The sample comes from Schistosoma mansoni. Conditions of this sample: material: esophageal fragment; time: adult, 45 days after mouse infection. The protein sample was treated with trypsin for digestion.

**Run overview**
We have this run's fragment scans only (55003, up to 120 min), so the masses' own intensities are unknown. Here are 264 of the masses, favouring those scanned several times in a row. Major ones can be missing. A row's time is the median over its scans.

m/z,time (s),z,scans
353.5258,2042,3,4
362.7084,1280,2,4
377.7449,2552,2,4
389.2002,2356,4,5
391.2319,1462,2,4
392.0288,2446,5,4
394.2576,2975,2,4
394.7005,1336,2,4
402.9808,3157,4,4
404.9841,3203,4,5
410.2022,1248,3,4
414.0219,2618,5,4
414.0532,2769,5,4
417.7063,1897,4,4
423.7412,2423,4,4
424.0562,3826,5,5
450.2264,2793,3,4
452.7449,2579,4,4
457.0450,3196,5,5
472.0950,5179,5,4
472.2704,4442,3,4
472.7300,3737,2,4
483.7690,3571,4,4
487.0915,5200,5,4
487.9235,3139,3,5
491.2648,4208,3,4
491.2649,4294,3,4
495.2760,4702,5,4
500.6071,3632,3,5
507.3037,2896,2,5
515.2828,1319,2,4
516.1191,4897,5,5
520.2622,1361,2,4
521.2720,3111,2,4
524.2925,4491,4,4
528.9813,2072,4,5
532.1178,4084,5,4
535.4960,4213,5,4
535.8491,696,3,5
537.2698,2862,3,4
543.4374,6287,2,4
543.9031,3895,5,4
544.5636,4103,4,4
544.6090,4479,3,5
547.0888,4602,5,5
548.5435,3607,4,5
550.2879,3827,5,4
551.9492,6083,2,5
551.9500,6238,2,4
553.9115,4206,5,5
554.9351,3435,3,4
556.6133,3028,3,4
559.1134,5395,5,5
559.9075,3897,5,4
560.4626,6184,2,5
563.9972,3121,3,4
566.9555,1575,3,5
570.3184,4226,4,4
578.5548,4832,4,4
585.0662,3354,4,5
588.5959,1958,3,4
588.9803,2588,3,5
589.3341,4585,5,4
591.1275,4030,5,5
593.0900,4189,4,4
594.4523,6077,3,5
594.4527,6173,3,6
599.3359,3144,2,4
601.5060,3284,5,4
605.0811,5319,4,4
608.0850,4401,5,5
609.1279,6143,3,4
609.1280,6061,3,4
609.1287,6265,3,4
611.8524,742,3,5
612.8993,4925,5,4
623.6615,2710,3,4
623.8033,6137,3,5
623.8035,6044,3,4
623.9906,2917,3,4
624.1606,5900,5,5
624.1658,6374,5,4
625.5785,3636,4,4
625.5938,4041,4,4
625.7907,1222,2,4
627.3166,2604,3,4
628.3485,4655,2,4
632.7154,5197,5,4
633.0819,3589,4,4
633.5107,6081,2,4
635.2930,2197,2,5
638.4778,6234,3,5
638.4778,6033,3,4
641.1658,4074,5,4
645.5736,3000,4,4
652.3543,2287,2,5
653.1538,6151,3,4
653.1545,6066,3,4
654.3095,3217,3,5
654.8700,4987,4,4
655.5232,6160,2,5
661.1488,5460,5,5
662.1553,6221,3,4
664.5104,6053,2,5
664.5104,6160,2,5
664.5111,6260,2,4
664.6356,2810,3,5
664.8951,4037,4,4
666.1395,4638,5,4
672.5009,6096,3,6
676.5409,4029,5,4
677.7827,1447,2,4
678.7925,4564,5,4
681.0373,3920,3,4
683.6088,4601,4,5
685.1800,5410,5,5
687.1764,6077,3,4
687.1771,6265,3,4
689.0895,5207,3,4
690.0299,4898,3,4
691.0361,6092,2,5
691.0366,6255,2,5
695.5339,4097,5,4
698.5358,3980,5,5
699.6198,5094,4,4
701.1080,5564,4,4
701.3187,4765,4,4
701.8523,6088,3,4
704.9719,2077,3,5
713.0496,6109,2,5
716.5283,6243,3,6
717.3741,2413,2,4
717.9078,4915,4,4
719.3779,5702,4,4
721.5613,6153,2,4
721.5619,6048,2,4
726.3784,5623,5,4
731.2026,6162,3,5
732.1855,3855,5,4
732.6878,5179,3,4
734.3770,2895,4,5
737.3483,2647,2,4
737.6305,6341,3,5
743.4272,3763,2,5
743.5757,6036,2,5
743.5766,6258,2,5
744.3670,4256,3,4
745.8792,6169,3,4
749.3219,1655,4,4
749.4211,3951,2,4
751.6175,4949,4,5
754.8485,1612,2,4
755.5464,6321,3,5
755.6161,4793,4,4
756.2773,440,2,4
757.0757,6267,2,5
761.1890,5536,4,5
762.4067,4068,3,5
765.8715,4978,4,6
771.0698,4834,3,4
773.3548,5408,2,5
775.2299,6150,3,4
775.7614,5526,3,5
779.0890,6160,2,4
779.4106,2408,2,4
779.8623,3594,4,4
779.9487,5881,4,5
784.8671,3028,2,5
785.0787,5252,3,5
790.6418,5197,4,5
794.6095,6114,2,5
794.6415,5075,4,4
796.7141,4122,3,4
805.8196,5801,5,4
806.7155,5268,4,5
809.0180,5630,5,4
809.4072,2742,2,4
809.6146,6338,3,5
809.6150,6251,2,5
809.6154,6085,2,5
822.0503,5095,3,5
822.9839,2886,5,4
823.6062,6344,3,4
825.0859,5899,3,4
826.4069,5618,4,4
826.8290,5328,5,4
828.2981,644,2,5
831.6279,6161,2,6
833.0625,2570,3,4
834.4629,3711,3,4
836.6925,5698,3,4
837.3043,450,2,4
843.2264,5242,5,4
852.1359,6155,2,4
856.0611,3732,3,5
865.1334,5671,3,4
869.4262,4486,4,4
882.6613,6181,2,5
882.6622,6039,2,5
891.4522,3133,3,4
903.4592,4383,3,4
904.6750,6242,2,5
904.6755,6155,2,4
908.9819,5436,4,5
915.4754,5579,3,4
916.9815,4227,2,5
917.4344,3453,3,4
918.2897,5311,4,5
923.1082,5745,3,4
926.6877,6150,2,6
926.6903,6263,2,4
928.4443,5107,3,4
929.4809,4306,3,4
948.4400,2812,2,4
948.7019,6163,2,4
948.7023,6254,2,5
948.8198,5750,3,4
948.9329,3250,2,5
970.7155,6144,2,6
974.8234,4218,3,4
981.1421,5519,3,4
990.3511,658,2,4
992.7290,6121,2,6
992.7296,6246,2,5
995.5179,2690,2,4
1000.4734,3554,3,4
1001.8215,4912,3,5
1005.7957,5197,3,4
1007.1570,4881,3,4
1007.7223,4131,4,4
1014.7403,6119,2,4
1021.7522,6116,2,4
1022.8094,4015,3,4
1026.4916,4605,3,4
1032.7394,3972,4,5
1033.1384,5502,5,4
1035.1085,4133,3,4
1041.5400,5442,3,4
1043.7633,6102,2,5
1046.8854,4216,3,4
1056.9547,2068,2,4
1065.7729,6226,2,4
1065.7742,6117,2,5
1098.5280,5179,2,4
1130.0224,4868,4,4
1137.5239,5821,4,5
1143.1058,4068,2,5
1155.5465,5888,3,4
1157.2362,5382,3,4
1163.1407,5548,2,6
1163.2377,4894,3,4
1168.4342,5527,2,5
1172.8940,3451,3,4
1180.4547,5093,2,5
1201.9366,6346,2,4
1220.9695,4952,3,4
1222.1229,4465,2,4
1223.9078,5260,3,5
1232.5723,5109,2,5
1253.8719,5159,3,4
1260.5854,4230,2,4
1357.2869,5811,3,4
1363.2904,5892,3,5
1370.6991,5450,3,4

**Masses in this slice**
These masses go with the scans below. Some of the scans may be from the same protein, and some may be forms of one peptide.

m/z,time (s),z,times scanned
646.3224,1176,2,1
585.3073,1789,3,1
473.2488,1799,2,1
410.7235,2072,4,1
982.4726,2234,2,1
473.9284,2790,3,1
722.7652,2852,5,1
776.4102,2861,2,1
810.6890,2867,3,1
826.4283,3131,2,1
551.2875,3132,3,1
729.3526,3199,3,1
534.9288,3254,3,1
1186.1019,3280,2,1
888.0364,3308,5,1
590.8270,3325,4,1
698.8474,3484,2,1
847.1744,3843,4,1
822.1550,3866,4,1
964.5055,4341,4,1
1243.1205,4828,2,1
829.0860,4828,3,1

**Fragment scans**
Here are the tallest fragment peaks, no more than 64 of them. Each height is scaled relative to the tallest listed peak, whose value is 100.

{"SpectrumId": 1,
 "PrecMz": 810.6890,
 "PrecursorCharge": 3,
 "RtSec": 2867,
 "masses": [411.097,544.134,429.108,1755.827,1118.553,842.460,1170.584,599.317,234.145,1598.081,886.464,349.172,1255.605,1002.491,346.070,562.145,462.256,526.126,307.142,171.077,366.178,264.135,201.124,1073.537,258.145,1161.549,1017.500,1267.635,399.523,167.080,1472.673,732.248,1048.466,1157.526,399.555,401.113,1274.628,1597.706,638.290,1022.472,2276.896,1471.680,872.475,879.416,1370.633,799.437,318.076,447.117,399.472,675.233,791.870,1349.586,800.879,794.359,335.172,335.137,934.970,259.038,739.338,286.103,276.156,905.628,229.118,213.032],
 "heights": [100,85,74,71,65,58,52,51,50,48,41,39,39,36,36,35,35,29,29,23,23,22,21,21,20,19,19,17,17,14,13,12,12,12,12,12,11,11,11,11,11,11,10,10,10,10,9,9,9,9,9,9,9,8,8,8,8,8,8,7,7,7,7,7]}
Assignment: C[Pyro-carbamidomethyl]DSTDLGVQTDHTMSTVHLDSK [medium, 75%] / something unlisted [very low, 25%]
Assigned peaks:
  544.134 b5-H2O
  429.108 b4-H2O
  1755.827 y16
  1118.553 y10
  599.317 y5
  234.145 y2
  886.464 y8
  349.172 y3
  1255.605 y11
  346.070 b3
  562.145 b5
  462.256 y4
  366.178 int. HLD
  201.124 int. TV
  1017.500 y9
  1472.673 y13 isotope
  732.248 b7
  1471.680 y13
  1370.633 y12
  799.437 y7
  318.076 a3
  447.117 b4
  675.233 b6
  791.870 y14-NH3++
  934.970 y17++
  259.038 b2
  229.118 int. DL

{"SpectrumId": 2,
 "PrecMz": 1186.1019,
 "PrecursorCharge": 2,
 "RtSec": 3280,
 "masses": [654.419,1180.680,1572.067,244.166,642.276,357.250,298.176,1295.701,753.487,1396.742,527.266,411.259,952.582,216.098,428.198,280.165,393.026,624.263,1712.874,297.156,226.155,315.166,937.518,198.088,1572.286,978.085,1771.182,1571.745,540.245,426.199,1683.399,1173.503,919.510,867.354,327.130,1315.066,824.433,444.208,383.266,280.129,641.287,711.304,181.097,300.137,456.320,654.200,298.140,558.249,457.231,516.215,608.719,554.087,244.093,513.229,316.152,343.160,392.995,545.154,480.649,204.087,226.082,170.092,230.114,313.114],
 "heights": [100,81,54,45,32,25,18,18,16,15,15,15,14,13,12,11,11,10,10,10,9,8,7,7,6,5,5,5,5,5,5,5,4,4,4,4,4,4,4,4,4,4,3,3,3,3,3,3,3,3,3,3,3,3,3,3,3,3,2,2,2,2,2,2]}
Assignment: QSVENTSTQTDPMAQVPTVLPK [fairly high, 90%]
Assigned peaks:
  654.419 y6
  1180.680 y11
  244.166 y2
  642.276 b6-NH3
  357.250 y3
  298.176 int. VPT
  1295.701 y12
  753.487 y7
  1396.742 y13
  527.266 int. PMAQV
  411.259 int. PTVL
  952.582 y9
  216.098 b2
  428.198 int. PMAQ
  280.165 int. VPT-H2O
  1712.874 y16
  297.156 b3-H2O
  226.155 y2-H2O
  315.166 b3
  198.088 b2-H2O
  540.245 b5-H2O
  426.199 b4-H2O
  1173.503 b11-H2O
  444.208 b4
  641.287 b6-H2O
  300.137 int. PMA
  456.320 y4
  298.140 b3-NH3
  558.249 b5
  244.093 int. EN
  316.152 int. SVE
  343.160 int. VEN
  226.082 int. EN-H2O
  230.114 int. TQ

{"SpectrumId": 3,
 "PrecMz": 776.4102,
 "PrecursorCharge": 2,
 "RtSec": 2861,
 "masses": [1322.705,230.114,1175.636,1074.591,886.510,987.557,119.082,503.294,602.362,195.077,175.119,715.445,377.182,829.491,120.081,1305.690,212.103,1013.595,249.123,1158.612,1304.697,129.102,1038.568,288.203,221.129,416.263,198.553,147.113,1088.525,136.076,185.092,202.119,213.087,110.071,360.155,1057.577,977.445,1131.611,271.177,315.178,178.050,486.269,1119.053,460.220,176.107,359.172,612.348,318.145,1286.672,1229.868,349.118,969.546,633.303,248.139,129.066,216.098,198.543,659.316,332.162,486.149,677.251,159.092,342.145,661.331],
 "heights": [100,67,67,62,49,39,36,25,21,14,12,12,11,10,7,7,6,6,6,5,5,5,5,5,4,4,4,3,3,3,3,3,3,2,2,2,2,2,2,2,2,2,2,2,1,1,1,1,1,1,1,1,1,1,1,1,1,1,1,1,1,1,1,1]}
Assignment: TQFTSTGNLVSQIR [high, 99%]
Assigned peaks:
  1322.705 y12
  230.114 b2
  1175.636 y11
  1074.591 y10
  886.510 y8
  987.557 y9
  503.294 y4
  602.362 y5
  175.119 y1
  715.445 y6
  377.182 b3
  829.491 y7
  120.081 immonium F
  1305.690 y12-NH3
  212.103 b2-H2O
  249.123 int. FT
  1158.612 y11-NH3
  1304.697 y12-H2O
  288.203 y2
  221.129 int. FT-CO
  416.263 y3
  202.119 a2
  213.087 b2-NH3
  360.155 b3-NH3
  271.177 y2-NH3
  486.269 y4-NH3
  460.220 b4-H2O
  359.172 b3-H2O
  969.546 y9-H2O
  216.098 int. SQ

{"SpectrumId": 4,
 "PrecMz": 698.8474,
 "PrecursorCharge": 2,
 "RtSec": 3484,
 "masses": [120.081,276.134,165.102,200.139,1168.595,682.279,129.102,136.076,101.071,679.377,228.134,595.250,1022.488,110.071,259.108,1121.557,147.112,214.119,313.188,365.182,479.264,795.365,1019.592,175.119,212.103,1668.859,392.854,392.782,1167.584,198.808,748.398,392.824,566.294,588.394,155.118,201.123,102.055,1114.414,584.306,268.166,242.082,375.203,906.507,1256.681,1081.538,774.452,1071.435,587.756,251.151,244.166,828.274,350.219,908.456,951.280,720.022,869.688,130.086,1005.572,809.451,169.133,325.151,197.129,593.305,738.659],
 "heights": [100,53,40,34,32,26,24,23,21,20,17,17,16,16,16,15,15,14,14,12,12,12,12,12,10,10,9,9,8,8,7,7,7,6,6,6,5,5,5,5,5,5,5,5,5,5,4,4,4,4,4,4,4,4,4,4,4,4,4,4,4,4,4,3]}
Assignment: FQVNLISPSS[Phospho]PK [fairly high, 90%] / FQVNLISPS[Phospho]SPK [very low, 10%]
The doubt is over which residue is modified.
Assigned peaks under the best match:
  120.081 immonium F
  276.134 b2
  682.279 y6
  129.102 y1-H2O
  101.071 immonium Q
  595.250 y5
  1022.488 y9
  259.108 b2-NH3
  1121.557 y10
  147.112 y1
  313.188 y3-H3PO4
  795.365 y7
  584.306 y6-H3PO4
  375.203 b3
  244.166 y2
  908.456 y8
  130.086 y1-NH3

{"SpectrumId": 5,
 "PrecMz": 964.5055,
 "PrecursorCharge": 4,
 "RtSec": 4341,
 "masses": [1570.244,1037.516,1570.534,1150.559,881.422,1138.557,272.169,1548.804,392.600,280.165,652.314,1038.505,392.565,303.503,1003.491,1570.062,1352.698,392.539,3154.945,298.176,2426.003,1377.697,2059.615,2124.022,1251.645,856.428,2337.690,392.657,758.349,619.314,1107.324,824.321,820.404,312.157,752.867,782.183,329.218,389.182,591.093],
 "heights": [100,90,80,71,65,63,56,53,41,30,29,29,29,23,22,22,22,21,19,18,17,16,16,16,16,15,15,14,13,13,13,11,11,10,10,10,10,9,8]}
Assignment: VKTPYQYLKPDVVSWGVQFAPVTLTGVTQTTESSK [low, 60%] / something unlisted [low, 40%]
Assigned peaks:
  1037.516 y10
  881.422 y8
  1138.557 y11
  1548.804 y15
  280.165 int. PVT-H2O
  652.314 y6
  1352.698 y13
  298.176 int. PVT
  1251.645 y12
  312.157 int. PDV
  329.218 b3
  389.182 int. PYQ

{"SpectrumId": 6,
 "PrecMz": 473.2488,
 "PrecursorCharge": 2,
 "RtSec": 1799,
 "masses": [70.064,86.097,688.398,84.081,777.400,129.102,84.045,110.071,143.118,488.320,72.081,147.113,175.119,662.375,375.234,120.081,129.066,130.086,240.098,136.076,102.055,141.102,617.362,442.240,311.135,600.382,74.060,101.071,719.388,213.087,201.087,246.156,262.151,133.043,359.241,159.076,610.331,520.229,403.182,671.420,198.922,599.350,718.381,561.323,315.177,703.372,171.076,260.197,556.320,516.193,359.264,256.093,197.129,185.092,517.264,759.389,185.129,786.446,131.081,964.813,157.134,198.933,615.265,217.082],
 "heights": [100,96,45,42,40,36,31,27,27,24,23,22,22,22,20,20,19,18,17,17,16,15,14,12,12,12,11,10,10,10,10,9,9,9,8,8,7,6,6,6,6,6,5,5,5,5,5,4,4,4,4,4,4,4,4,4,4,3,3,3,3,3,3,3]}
Assignment: APDTSDVLK [high, 99%]
Assigned peaks:
  70.064 immonium P
  86.097 immonium L/I
  84.081 immonium K-NH3
  777.400 y7
  129.102 y1-H2O
  72.081 immonium V
  147.113 y1
  662.375 y6
  130.086 y1-NH3
  141.102 a2
  74.060 immonium T
  403.182 int. TSDV
  561.323 y5
  260.197 y2
  516.193 int. PDTSD
  359.264 y3
  759.389 y7-H2O
  615.265 int. PDTSDV

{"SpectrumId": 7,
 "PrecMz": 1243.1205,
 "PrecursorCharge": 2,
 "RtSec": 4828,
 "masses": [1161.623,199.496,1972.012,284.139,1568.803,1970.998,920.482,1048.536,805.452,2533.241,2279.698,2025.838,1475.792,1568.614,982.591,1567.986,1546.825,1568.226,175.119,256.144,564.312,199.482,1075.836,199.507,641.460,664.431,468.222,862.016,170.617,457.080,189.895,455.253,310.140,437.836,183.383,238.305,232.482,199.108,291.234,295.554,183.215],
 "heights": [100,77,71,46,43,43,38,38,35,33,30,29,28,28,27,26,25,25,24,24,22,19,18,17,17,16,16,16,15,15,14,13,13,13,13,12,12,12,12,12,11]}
Assignment: ETPWPEAQATNVLQDIQFEIR [fairly high, 90%]
Assigned peaks:
  1161.623 y9
  1972.012 y17
  920.482 y7
  1048.536 y8
  805.452 y6
  1475.792 y12
  1546.825 y13
  175.119 y1
  564.312 y4
  310.140 b3-H2O

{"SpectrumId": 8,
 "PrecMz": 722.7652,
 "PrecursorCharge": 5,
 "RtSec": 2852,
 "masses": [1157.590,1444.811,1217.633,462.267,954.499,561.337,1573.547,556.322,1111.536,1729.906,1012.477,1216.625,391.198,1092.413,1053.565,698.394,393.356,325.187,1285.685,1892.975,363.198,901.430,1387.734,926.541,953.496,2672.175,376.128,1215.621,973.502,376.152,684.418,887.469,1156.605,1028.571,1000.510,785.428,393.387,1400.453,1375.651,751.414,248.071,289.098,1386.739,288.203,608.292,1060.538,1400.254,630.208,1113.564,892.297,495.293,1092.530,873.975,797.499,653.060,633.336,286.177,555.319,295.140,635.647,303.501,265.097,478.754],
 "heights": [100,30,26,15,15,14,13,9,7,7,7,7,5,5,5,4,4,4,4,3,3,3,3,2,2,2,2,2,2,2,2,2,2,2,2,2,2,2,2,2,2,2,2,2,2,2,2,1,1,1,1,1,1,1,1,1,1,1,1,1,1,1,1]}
Assignment: LTQTALVHYTDVSC[Carbamidomethyl]QYTELTKPSSTSHVVTSR [fairly high, 90%]
Assigned peaks:
  1157.590 y11
  462.267 y4
  561.337 y5
  1729.906 y16
  698.394 y6
  325.187 b3-H2O
  1285.685 y12
  1892.975 y17
  363.198 y3
  376.128 int. SC[Carbamidomethyl]Q
  973.502 y9
  785.428 y7
  248.071 int. SC[Carbamidomethyl]
  289.098 int. C[Carbamidomethyl]Q
  1386.739 y13
  1060.538 y10
  286.177 int. TAL

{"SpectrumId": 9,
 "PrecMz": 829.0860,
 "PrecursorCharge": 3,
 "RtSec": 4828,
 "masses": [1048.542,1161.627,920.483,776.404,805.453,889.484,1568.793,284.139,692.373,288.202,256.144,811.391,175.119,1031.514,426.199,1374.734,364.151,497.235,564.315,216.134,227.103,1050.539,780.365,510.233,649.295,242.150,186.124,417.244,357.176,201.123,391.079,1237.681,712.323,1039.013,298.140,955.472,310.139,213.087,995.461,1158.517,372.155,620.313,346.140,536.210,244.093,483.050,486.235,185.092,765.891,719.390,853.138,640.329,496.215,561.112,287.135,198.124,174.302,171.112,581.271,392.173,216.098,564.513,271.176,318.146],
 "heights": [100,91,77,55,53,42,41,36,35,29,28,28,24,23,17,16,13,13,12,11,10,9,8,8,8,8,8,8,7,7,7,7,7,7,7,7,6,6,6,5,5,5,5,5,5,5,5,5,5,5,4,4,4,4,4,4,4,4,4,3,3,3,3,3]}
The same neutral mass as scan 7, at another charge and at about the same time. The peaks in common include scan 7's y1, y4, y6, y7, y8 and y9.
Assignment: ETPWPEAQATNVLQDIQFEIR [high, 99%]
Assigned peaks:
  1048.542 y8
  1161.627 y9
  920.483 y7
  805.453 y6
  284.139 int. PW
  692.373 y5
  288.202 y2
  256.144 int. PW-CO
  175.119 y1
  1031.514 y8-NH3
  426.199 int. PEAQ
  1374.734 y11
  497.235 int. PEAQA
  564.315 y4
  227.103 int. PE
  510.233 int. PWPE
  242.150 int. LQ
  417.244 y3
  357.176 int. LQD
  298.140 int. PEA
  310.139 b3-H2O
  213.087 b2-H2O
  244.093 int. QD
  496.215 b4-H2O
  287.135 int. ATN
  581.271 int. PWPEA
  216.098 int. TN
  271.176 y2-NH3

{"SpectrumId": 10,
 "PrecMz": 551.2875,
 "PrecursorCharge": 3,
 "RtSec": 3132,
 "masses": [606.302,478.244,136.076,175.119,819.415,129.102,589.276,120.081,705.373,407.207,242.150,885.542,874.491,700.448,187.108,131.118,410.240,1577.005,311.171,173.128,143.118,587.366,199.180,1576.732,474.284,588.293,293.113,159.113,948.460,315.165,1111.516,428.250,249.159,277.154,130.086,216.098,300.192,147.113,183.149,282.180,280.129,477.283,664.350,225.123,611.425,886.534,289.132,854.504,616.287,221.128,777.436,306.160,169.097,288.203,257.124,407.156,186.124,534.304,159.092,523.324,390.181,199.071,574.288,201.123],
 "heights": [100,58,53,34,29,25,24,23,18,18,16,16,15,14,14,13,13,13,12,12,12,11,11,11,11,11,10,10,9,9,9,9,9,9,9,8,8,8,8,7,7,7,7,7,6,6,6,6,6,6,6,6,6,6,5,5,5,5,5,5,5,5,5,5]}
Assignment: LQSVLYENVQATMR [high, 99%]
Assigned peaks:
  606.302 y5
  478.244 y4
  136.076 immonium Y
  175.119 y1
  819.415 y7
  589.276 y5-NH3
  705.373 y6
  407.207 y3
  242.150 b2
  187.108 int. SV
  410.240 b4-H2O
  311.171 b3-H2O
  588.293 y5-H2O
  293.113 int. YE
  159.113 int. SV-CO
  948.460 y8
  315.165 int. QSV
  1111.516 y9
  428.250 b4
  249.159 int. LY-CO
  277.154 int. LY
  216.098 int. QS
  300.192 int. SVL
  282.180 int. SVL-H2O
  225.123 b2-NH3
  289.132 y2-NH3
  306.160 y2
  169.097 int. SV-H2O
  407.156 int. YEN
  523.324 b5-H2O
  390.181 y3-NH3

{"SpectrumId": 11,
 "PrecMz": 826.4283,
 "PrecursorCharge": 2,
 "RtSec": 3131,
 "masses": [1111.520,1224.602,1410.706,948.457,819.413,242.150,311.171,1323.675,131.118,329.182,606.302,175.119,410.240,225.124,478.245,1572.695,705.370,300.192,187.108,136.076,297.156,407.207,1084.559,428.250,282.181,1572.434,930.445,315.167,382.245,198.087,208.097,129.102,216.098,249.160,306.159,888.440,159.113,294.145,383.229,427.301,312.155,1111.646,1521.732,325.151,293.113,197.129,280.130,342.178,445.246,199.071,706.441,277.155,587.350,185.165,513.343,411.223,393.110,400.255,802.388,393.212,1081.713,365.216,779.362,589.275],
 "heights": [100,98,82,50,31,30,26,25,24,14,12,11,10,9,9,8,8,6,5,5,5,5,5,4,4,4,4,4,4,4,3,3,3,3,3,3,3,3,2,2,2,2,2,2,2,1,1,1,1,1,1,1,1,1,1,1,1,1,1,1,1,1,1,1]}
Same neutral mass as scan 10, at another charge and at about the same time. The peaks in common include scan 10's y2, y3, y4, y5, y6, y7, y8 and y9.
Assignment: LQSVLYENVQATMR [high, 99%]
Assigned peaks:
  1111.520 y9
  1224.602 y10
  1410.706 y12
  948.457 y8
  819.413 y7
  242.150 b2
  311.171 b3-H2O
  1323.675 y11
  329.182 b3
  606.302 y5
  175.119 y1
  410.240 b4-H2O
  225.124 b2-NH3
  478.245 y4
  705.370 y6
  300.192 int. SVL
  187.108 int. SV
  136.076 immonium Y
  297.156 int. QSV-H2O
  407.207 y3
  428.250 b4
  282.181 int. SVL-H2O
  315.167 int. QSV
  198.087 int. QS-H2O
  216.098 int. QS
  249.160 int. LY-CO
  306.159 y2
  159.113 int. SV-CO
  312.155 b3-NH3
  1521.732 y13-NH3
  293.113 int. YE
  342.178 int. NVQ
  277.155 int. LY
  411.223 b4-NH3
  400.255 a4
  802.388 y7-NH3
  589.275 y5-NH3

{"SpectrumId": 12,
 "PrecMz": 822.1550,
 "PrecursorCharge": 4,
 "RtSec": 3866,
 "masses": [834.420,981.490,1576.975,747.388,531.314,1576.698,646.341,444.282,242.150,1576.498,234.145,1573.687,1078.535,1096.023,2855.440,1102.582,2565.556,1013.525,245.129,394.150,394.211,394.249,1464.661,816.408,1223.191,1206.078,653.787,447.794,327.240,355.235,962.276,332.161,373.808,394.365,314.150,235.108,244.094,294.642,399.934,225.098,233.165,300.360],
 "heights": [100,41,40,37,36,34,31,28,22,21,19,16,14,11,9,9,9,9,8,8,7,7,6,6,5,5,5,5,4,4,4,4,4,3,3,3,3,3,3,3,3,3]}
Assignment: AGLIDKETGQMLFTHSVYESPFSTDSPISK [fairly high, 90%]
Assigned peaks:
  834.420 y8
  981.490 y9
  747.388 y7
  531.314 y5
  646.341 y6
  444.282 y4
  242.150 b3
  234.145 y2
  1078.535 y10
  1096.023 b20-NH3++
  1013.525 b10
  245.129 int. PF
  816.408 y8-H2O
  327.240 a4
  355.235 b4
  332.161 int. SPF
  314.150 int. SPF-H2O
  235.108 int. FS
  225.098 int. HS

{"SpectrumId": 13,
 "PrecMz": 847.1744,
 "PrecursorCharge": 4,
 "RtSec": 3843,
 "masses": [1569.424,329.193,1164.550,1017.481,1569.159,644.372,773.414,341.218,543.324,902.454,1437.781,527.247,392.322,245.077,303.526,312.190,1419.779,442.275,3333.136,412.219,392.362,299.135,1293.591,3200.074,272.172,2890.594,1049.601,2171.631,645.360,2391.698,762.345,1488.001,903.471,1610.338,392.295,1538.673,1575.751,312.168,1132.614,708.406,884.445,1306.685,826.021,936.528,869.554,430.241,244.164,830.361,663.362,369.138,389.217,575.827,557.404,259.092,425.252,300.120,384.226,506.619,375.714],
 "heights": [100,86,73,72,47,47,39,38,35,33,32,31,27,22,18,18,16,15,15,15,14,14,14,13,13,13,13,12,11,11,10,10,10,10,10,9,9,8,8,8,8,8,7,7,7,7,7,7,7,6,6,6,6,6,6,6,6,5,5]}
Assignment: KIVEHTDLLTSSLPSNLDEEFDEETTIGPR [high, 99%]
Assigned peaks:
  329.193 y3
  1164.550 y10
  1017.481 y9
  644.372 y6
  773.414 y7
  543.324 y5
  902.454 y8
  1437.781 b13
  527.247 int. PSNLD
  245.077 int. DE
  1419.779 b13-H2O
  442.275 y4
  412.219 b7++
  299.135 int. PSN
  1293.591 y11
  272.172 y2
  1049.601 b9
  312.168 y3-NH3
  708.406 b6
  884.445 y8-H2O
  1306.685 b12-H2O
  936.528 b8
  575.827 b10++
  259.092 int. EE
  425.252 y4-NH3
  384.226 b10+++

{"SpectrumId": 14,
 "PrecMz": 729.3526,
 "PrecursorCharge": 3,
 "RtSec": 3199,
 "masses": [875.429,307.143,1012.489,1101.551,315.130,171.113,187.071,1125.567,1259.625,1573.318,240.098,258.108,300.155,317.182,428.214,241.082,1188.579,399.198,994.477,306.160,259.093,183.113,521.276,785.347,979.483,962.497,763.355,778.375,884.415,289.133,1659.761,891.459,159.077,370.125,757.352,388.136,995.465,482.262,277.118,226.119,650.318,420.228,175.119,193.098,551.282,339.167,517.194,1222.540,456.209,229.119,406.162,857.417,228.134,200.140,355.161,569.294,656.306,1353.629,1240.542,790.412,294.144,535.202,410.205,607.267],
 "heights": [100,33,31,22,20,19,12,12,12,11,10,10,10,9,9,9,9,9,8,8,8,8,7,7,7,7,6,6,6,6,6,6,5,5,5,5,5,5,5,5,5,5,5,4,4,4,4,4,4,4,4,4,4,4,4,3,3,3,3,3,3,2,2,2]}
Assignment: LGEQVEEEFIHPQETIC[Carbamidomethyl]K [high, 99%]
Assigned peaks:
  875.429 y7
  307.143 y2
  1012.489 y8
  315.130 int. GEQ
  171.113 b2
  187.071 int. GE
  1125.567 y9
  240.098 int. EQ-H2O
  258.108 int. EQ
  300.155 b3
  428.214 b4
  241.082 int. EE-H2O
  994.477 y8-H2O
  259.093 int. EE
  521.276 y4
  778.375 y6
  289.133 y2-H2O
  1659.761 y13
  159.077 int. GE-CO
  370.125 int. EEE-H2O
  757.352 y12-NH3++
  388.136 int. EEE
  995.465 y8-NH3
  277.118 int. EF
  226.119 int. PQ
  650.318 y5
  420.228 y3
  456.209 int. PQET
  229.119 int. VE
  406.162 int. EEF
  857.417 y7-H2O
  228.134 int. QV
  200.140 int. QV-CO
  355.161 int. PQE
  569.294 int. PQETI
  535.202 int. EEEF
  410.205 b4-H2O

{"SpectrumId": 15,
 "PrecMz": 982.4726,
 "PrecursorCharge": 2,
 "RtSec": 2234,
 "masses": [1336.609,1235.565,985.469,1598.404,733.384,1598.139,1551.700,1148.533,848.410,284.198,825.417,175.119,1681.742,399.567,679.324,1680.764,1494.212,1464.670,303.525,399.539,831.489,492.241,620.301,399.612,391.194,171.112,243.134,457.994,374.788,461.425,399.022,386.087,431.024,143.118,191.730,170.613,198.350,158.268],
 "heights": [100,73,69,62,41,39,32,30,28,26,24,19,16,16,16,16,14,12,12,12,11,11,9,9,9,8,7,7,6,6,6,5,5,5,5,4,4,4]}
Assignment: GLIESQTSYHDIQTSER [high, 99%]
Assigned peaks:
  1336.609 y11
  1235.565 y10
  985.469 y8
  733.384 y6
  1551.700 y13
  1148.533 y9
  848.410 y7
  284.198 b3
  175.119 y1
  1464.670 y12
  492.241 y4
  620.301 y5
  391.194 y3
  171.112 b2
  243.134 int. IE
  143.118 a2

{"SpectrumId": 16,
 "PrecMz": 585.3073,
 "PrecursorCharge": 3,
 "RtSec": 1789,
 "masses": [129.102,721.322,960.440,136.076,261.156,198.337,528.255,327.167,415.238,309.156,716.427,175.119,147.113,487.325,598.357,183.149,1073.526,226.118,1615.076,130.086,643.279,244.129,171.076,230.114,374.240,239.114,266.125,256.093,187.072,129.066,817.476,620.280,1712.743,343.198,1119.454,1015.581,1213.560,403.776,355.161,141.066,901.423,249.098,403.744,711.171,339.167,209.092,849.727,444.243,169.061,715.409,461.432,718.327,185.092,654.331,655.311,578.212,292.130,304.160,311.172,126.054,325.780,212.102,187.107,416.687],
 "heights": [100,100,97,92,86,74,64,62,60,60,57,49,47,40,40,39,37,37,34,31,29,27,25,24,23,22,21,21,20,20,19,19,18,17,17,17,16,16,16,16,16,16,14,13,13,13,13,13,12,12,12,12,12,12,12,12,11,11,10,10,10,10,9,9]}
Assignment: EGSVQHTPTTTQLINK [high, 99%]
Assigned peaks:
  129.102 y1-H2O
  721.322 b7-H2O
  261.156 y2
  716.427 y6
  147.113 y1
  487.325 y4
  598.357 y5-NH3
  130.086 y1-NH3
  244.129 y2-NH3
  374.240 y3
  256.093 b3-H2O
  187.072 b2
  817.476 y7
  620.280 b6-H2O
  343.198 int. TQL
  1015.581 y9
  355.161 b4-H2O
  444.243 int. TTQL
  169.061 b2-H2O

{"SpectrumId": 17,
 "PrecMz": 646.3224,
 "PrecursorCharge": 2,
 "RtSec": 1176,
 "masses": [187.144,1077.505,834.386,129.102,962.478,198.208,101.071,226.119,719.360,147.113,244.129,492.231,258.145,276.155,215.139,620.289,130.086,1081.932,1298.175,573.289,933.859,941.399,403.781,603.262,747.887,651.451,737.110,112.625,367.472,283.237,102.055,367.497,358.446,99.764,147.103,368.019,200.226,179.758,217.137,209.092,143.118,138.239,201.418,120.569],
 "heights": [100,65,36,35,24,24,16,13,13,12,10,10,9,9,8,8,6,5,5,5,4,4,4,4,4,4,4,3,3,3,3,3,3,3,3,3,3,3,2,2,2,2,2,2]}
Assignment: TIDKDVQSEEK [high, 99%]
Assigned peaks:
  187.144 a2
  1077.505 y9
  834.386 y7
  129.102 y1-H2O
  962.478 y8
  101.071 immonium Q
  719.360 y6
  147.113 y1
  244.129 int. DK
  492.231 y4
  258.145 y2-H2O
  276.155 y2
  215.139 b2
  620.289 y5
  130.086 y1-NH3
  573.289 b5
  603.262 y5-NH3
  102.055 immonium E

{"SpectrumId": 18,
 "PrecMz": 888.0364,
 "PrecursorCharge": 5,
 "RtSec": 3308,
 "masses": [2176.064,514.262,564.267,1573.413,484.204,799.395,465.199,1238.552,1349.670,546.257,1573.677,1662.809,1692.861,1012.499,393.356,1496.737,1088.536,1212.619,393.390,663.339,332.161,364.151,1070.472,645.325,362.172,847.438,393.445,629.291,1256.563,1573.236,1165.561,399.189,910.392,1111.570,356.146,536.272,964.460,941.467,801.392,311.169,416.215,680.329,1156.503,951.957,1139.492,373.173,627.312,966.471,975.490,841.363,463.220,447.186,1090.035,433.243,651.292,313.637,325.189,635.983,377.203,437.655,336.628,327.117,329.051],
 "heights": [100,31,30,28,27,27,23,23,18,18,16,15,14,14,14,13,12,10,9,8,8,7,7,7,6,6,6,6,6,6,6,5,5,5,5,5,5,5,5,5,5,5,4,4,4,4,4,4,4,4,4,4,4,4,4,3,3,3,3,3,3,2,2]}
Assignment: TTFDVVTQSGTVHC[Carbamidomethyl]AQSVQTIPEEQPVFHTVNVGLDHTEK [fairly high, 90%]
Assigned peaks:
  2176.064 y19
  514.262 y4
  564.267 b5
  484.204 int. PEEQ
  799.395 y7
  465.199 b4
  1349.670 y12
  546.257 b5-H2O
  1692.861 y15
  1012.499 y9
  1496.737 y13
  1088.536 y19++
  1212.619 y11
  663.339 b6
  332.161 b3-H2O
  364.151 int. TFD
  645.325 b6-H2O
  362.172 int. FDV
  629.291 y5
  1111.570 y10
  356.146 int. PEE
  536.272 a5
  416.215 int. VTQS
  680.329 int. PEEQPV
  966.471 y17-H2O++
  975.490 y17++
  463.220 int. TFDV
  447.186 b4-H2O
  325.189 int. QPV
  377.203 y3

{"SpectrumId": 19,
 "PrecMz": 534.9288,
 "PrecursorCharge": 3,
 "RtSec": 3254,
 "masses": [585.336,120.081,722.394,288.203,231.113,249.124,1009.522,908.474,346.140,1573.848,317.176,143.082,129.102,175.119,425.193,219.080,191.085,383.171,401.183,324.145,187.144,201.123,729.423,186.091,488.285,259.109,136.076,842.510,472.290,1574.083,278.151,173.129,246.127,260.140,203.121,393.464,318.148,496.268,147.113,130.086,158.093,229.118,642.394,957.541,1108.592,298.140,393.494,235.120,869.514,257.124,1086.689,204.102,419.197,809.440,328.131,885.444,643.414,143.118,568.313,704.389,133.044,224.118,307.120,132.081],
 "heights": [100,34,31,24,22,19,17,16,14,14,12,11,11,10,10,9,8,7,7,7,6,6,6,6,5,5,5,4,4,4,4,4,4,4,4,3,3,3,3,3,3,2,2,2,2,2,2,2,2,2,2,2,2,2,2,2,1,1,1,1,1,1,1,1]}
Assignment: EFSMVTWHPAEIR [high, 99%]
Assigned peaks:
  585.336 y5
  120.081 immonium F
  722.394 y6
  288.203 y2
  249.124 a2
  1009.522 y8
  908.474 y7
  346.140 b3-H2O
  175.119 y1
  425.193 int. TWH
  219.080 int. SM
  191.085 int. SM-CO
  324.145 int. WH
  201.123 int. VT
  488.285 y4
  259.109 b2-H2O
  173.129 int. VT-CO
  318.148 int. SMV
  158.093 y1-NH3
  1108.592 y9
  298.140 int. PAE
  235.120 int. HP
  419.197 int. SMVT
  568.313 y5-NH3
  704.389 y6-H2O

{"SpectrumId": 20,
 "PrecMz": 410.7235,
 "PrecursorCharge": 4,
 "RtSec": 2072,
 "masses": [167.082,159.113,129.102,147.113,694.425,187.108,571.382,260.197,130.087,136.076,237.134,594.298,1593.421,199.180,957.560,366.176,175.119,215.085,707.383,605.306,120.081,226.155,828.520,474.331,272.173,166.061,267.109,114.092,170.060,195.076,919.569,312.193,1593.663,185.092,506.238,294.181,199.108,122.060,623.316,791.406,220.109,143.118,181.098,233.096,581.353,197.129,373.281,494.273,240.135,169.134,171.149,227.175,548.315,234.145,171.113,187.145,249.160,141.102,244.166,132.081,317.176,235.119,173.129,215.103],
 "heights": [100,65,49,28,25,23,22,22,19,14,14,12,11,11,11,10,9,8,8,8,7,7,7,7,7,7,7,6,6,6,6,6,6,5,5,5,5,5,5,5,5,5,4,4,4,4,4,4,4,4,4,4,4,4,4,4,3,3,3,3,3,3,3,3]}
Assignment: EMSVVHEKEPTILK [high, 99%]
Assigned peaks:
  129.102 y1-H2O
  147.113 y1
  571.382 y5
  260.197 y2
  130.087 y1-NH3
  957.560 y8
  828.520 y7
  474.331 y4
  233.096 a2
  373.281 y3
  187.145 y3++

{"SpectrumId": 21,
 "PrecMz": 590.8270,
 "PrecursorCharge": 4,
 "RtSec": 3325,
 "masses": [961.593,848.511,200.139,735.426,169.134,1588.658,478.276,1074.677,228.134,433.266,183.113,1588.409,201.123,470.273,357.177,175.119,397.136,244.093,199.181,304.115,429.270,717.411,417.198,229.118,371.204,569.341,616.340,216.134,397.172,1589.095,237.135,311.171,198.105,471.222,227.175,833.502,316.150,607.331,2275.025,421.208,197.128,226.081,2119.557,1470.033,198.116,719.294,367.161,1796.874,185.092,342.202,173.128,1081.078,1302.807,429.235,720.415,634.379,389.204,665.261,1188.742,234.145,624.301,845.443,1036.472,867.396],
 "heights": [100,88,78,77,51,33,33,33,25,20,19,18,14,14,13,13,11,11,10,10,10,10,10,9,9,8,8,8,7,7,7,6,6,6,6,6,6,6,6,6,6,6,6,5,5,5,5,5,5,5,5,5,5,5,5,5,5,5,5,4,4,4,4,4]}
Assignment: NLENIGTQTSDILLITRPPHK [high, 99%]
Assigned peaks:
  961.593 y8
  848.511 y7
  200.139 a2
  735.426 y6
  478.276 y4
  1074.677 y9
  228.134 b2
  201.123 int. DI-CO
  357.177 b3
  244.093 int. EN
  199.181 int. IL-CO
  304.115 int. TSD
  717.411 y6-H2O
  417.198 int. TSDI
  229.118 int. DI
  471.222 b4
  227.175 int. IL
  316.150 int. SDI
  226.081 int. EN-H2O
  342.202 int. DIL
  429.235 int. SDIL
  634.379 y5
  624.301 b6-NH3

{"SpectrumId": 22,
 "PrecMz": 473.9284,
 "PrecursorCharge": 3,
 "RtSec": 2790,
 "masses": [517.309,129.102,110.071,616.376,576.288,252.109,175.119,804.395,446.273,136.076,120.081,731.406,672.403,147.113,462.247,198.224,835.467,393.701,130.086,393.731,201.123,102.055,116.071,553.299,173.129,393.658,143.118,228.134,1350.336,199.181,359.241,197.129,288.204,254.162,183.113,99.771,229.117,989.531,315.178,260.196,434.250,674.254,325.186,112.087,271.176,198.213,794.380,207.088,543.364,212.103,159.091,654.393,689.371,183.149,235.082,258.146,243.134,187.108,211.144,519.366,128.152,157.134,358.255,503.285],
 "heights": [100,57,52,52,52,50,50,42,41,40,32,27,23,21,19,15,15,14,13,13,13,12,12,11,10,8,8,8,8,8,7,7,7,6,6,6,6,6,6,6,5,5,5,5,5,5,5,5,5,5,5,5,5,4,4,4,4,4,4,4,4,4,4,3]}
Assignment: HNPINLDVASAIR [high, 99%]
Assigned peaks:
  517.309 y5
  110.071 immonium H
  616.376 y6
  576.288 b5
  252.109 b2
  175.119 y1
  804.395 b7
  446.273 y4
  731.406 y7
  462.247 b4
  393.701 b7-H2O++
  201.123 int. LD-CO
  553.299 int. PINLD
  228.134 int. IN
  359.241 y3
  288.204 y2
  229.117 int. LD
  434.250 a4
  325.186 int. NPI
  112.087 immonium R-NH3
  271.176 y2-NH3
  212.103 int. NP
  689.371 b6
  183.149 int. PI-CO
  235.082 b2-NH3
  258.146 int. VAS
  211.144 int. PI

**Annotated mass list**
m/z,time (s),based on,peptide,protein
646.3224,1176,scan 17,TIDKDVQSEEK,Protein CASC3 (A0A5K4F2I5)
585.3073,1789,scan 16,EGSVQHTPTTTQLINK,Protein CASC3 (A0A5K4F2I5)
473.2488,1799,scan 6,APDTSDVLK,Protein CASC3 (A0A5K4F2I5)
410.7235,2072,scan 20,EMSVVHEKEPTILK,Protein CASC3 (A0A5K4F2I5)
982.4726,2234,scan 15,GLIESQTSYHDIQTSER,Protein CASC3 (A0A5K4F2I5)
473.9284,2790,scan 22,HNPINLDVASAIR,Protein CASC3 (A0A5K4F2I5)
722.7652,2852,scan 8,LTQTALVHYTDVSC[Carbamidomethyl]QYTELTKPSSTSHVVTSR,Protein CASC3 (A0A5K4F2I5)
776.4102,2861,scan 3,TQFTSTGNLVSQIR,Protein CASC3 (A0A5K4F2I5)
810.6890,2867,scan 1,C[Pyro-carbamidomethyl]DSTDLGVQTDHTMSTVHLDSK (uncertain),"Protein CASC3 (A0A5K4F2I5), if the peptide is right"
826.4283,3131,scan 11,LQSVLYENVQATMR,Protein CASC3 (A0A5K4F2I5)
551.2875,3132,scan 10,LQSVLYENVQATMR,Protein CASC3 (A0A5K4F2I5)
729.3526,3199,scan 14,LGEQVEEEFIHPQETIC[Carbamidomethyl]K,Protein CASC3 (A0A5K4F2I5)
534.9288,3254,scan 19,EFSMVTWHPAEIR,Protein CASC3 (A0A5K4F2I5)
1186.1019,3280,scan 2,QSVENTSTQTDPMAQVPTVLPK,Protein CASC3 (A0A5K4F2I5)
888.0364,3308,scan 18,TTFDVVTQSGTVHC[Carbamidomethyl]AQSVQTIPEEQPVFHTVNVGLDHTEK,Protein CASC3 (A0A5K4F2I5)
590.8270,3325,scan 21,NLENIGTQTSDILLITRPPHK,Protein CASC3 (A0A5K4F2I5)
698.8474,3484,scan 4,FQVNLISPSS[Phospho]PK (site uncertain),Protein CASC3 (A0A5K4F2I5)
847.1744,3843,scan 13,KIVEHTDLLTSSLPSNLDEEFDEETTIGPR,Protein CASC3 (A0A5K4F2I5)
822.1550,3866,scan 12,AGLIDKETGQMLFTHSVYESPFSTDSPISK,Protein CASC3 (A0A5K4F2I5)
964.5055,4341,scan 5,VKTPYQYLKPDVVSWGVQFAPVTLTGVTQTTESSK (uncertain),"Protein CASC3 (A0A5K4F2I5), if the peptide is right"
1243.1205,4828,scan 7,ETPWPEAQATNVLQDIQFEIR,Protein CASC3 (A0A5K4F2I5)
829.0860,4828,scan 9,ETPWPEAQATNVLQDIQFEIR,Protein CASC3 (A0A5K4F2I5)

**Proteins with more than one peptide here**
- Scans 2, 3, 4, 6, 7, 8, 9, 10, 11, 12, 13, 14, 15, 16, 17, 18, 19, 20, 21 and 22: 18 peptides of Protein CASC3 (A0A5K4F2I5). These scans cover residues 29-50, 91-104, 431-470, 683-698, 1728-1741, 1979-2010, 2033-2044, 2196-2213, 2247-2257, 2289-2297, 2363-2379, 2387-2407, 2532-2561, 2677-2711, 2867-2879 and 3012-3054 of its 3112 residues. Scans 1 and 5 may belong here too.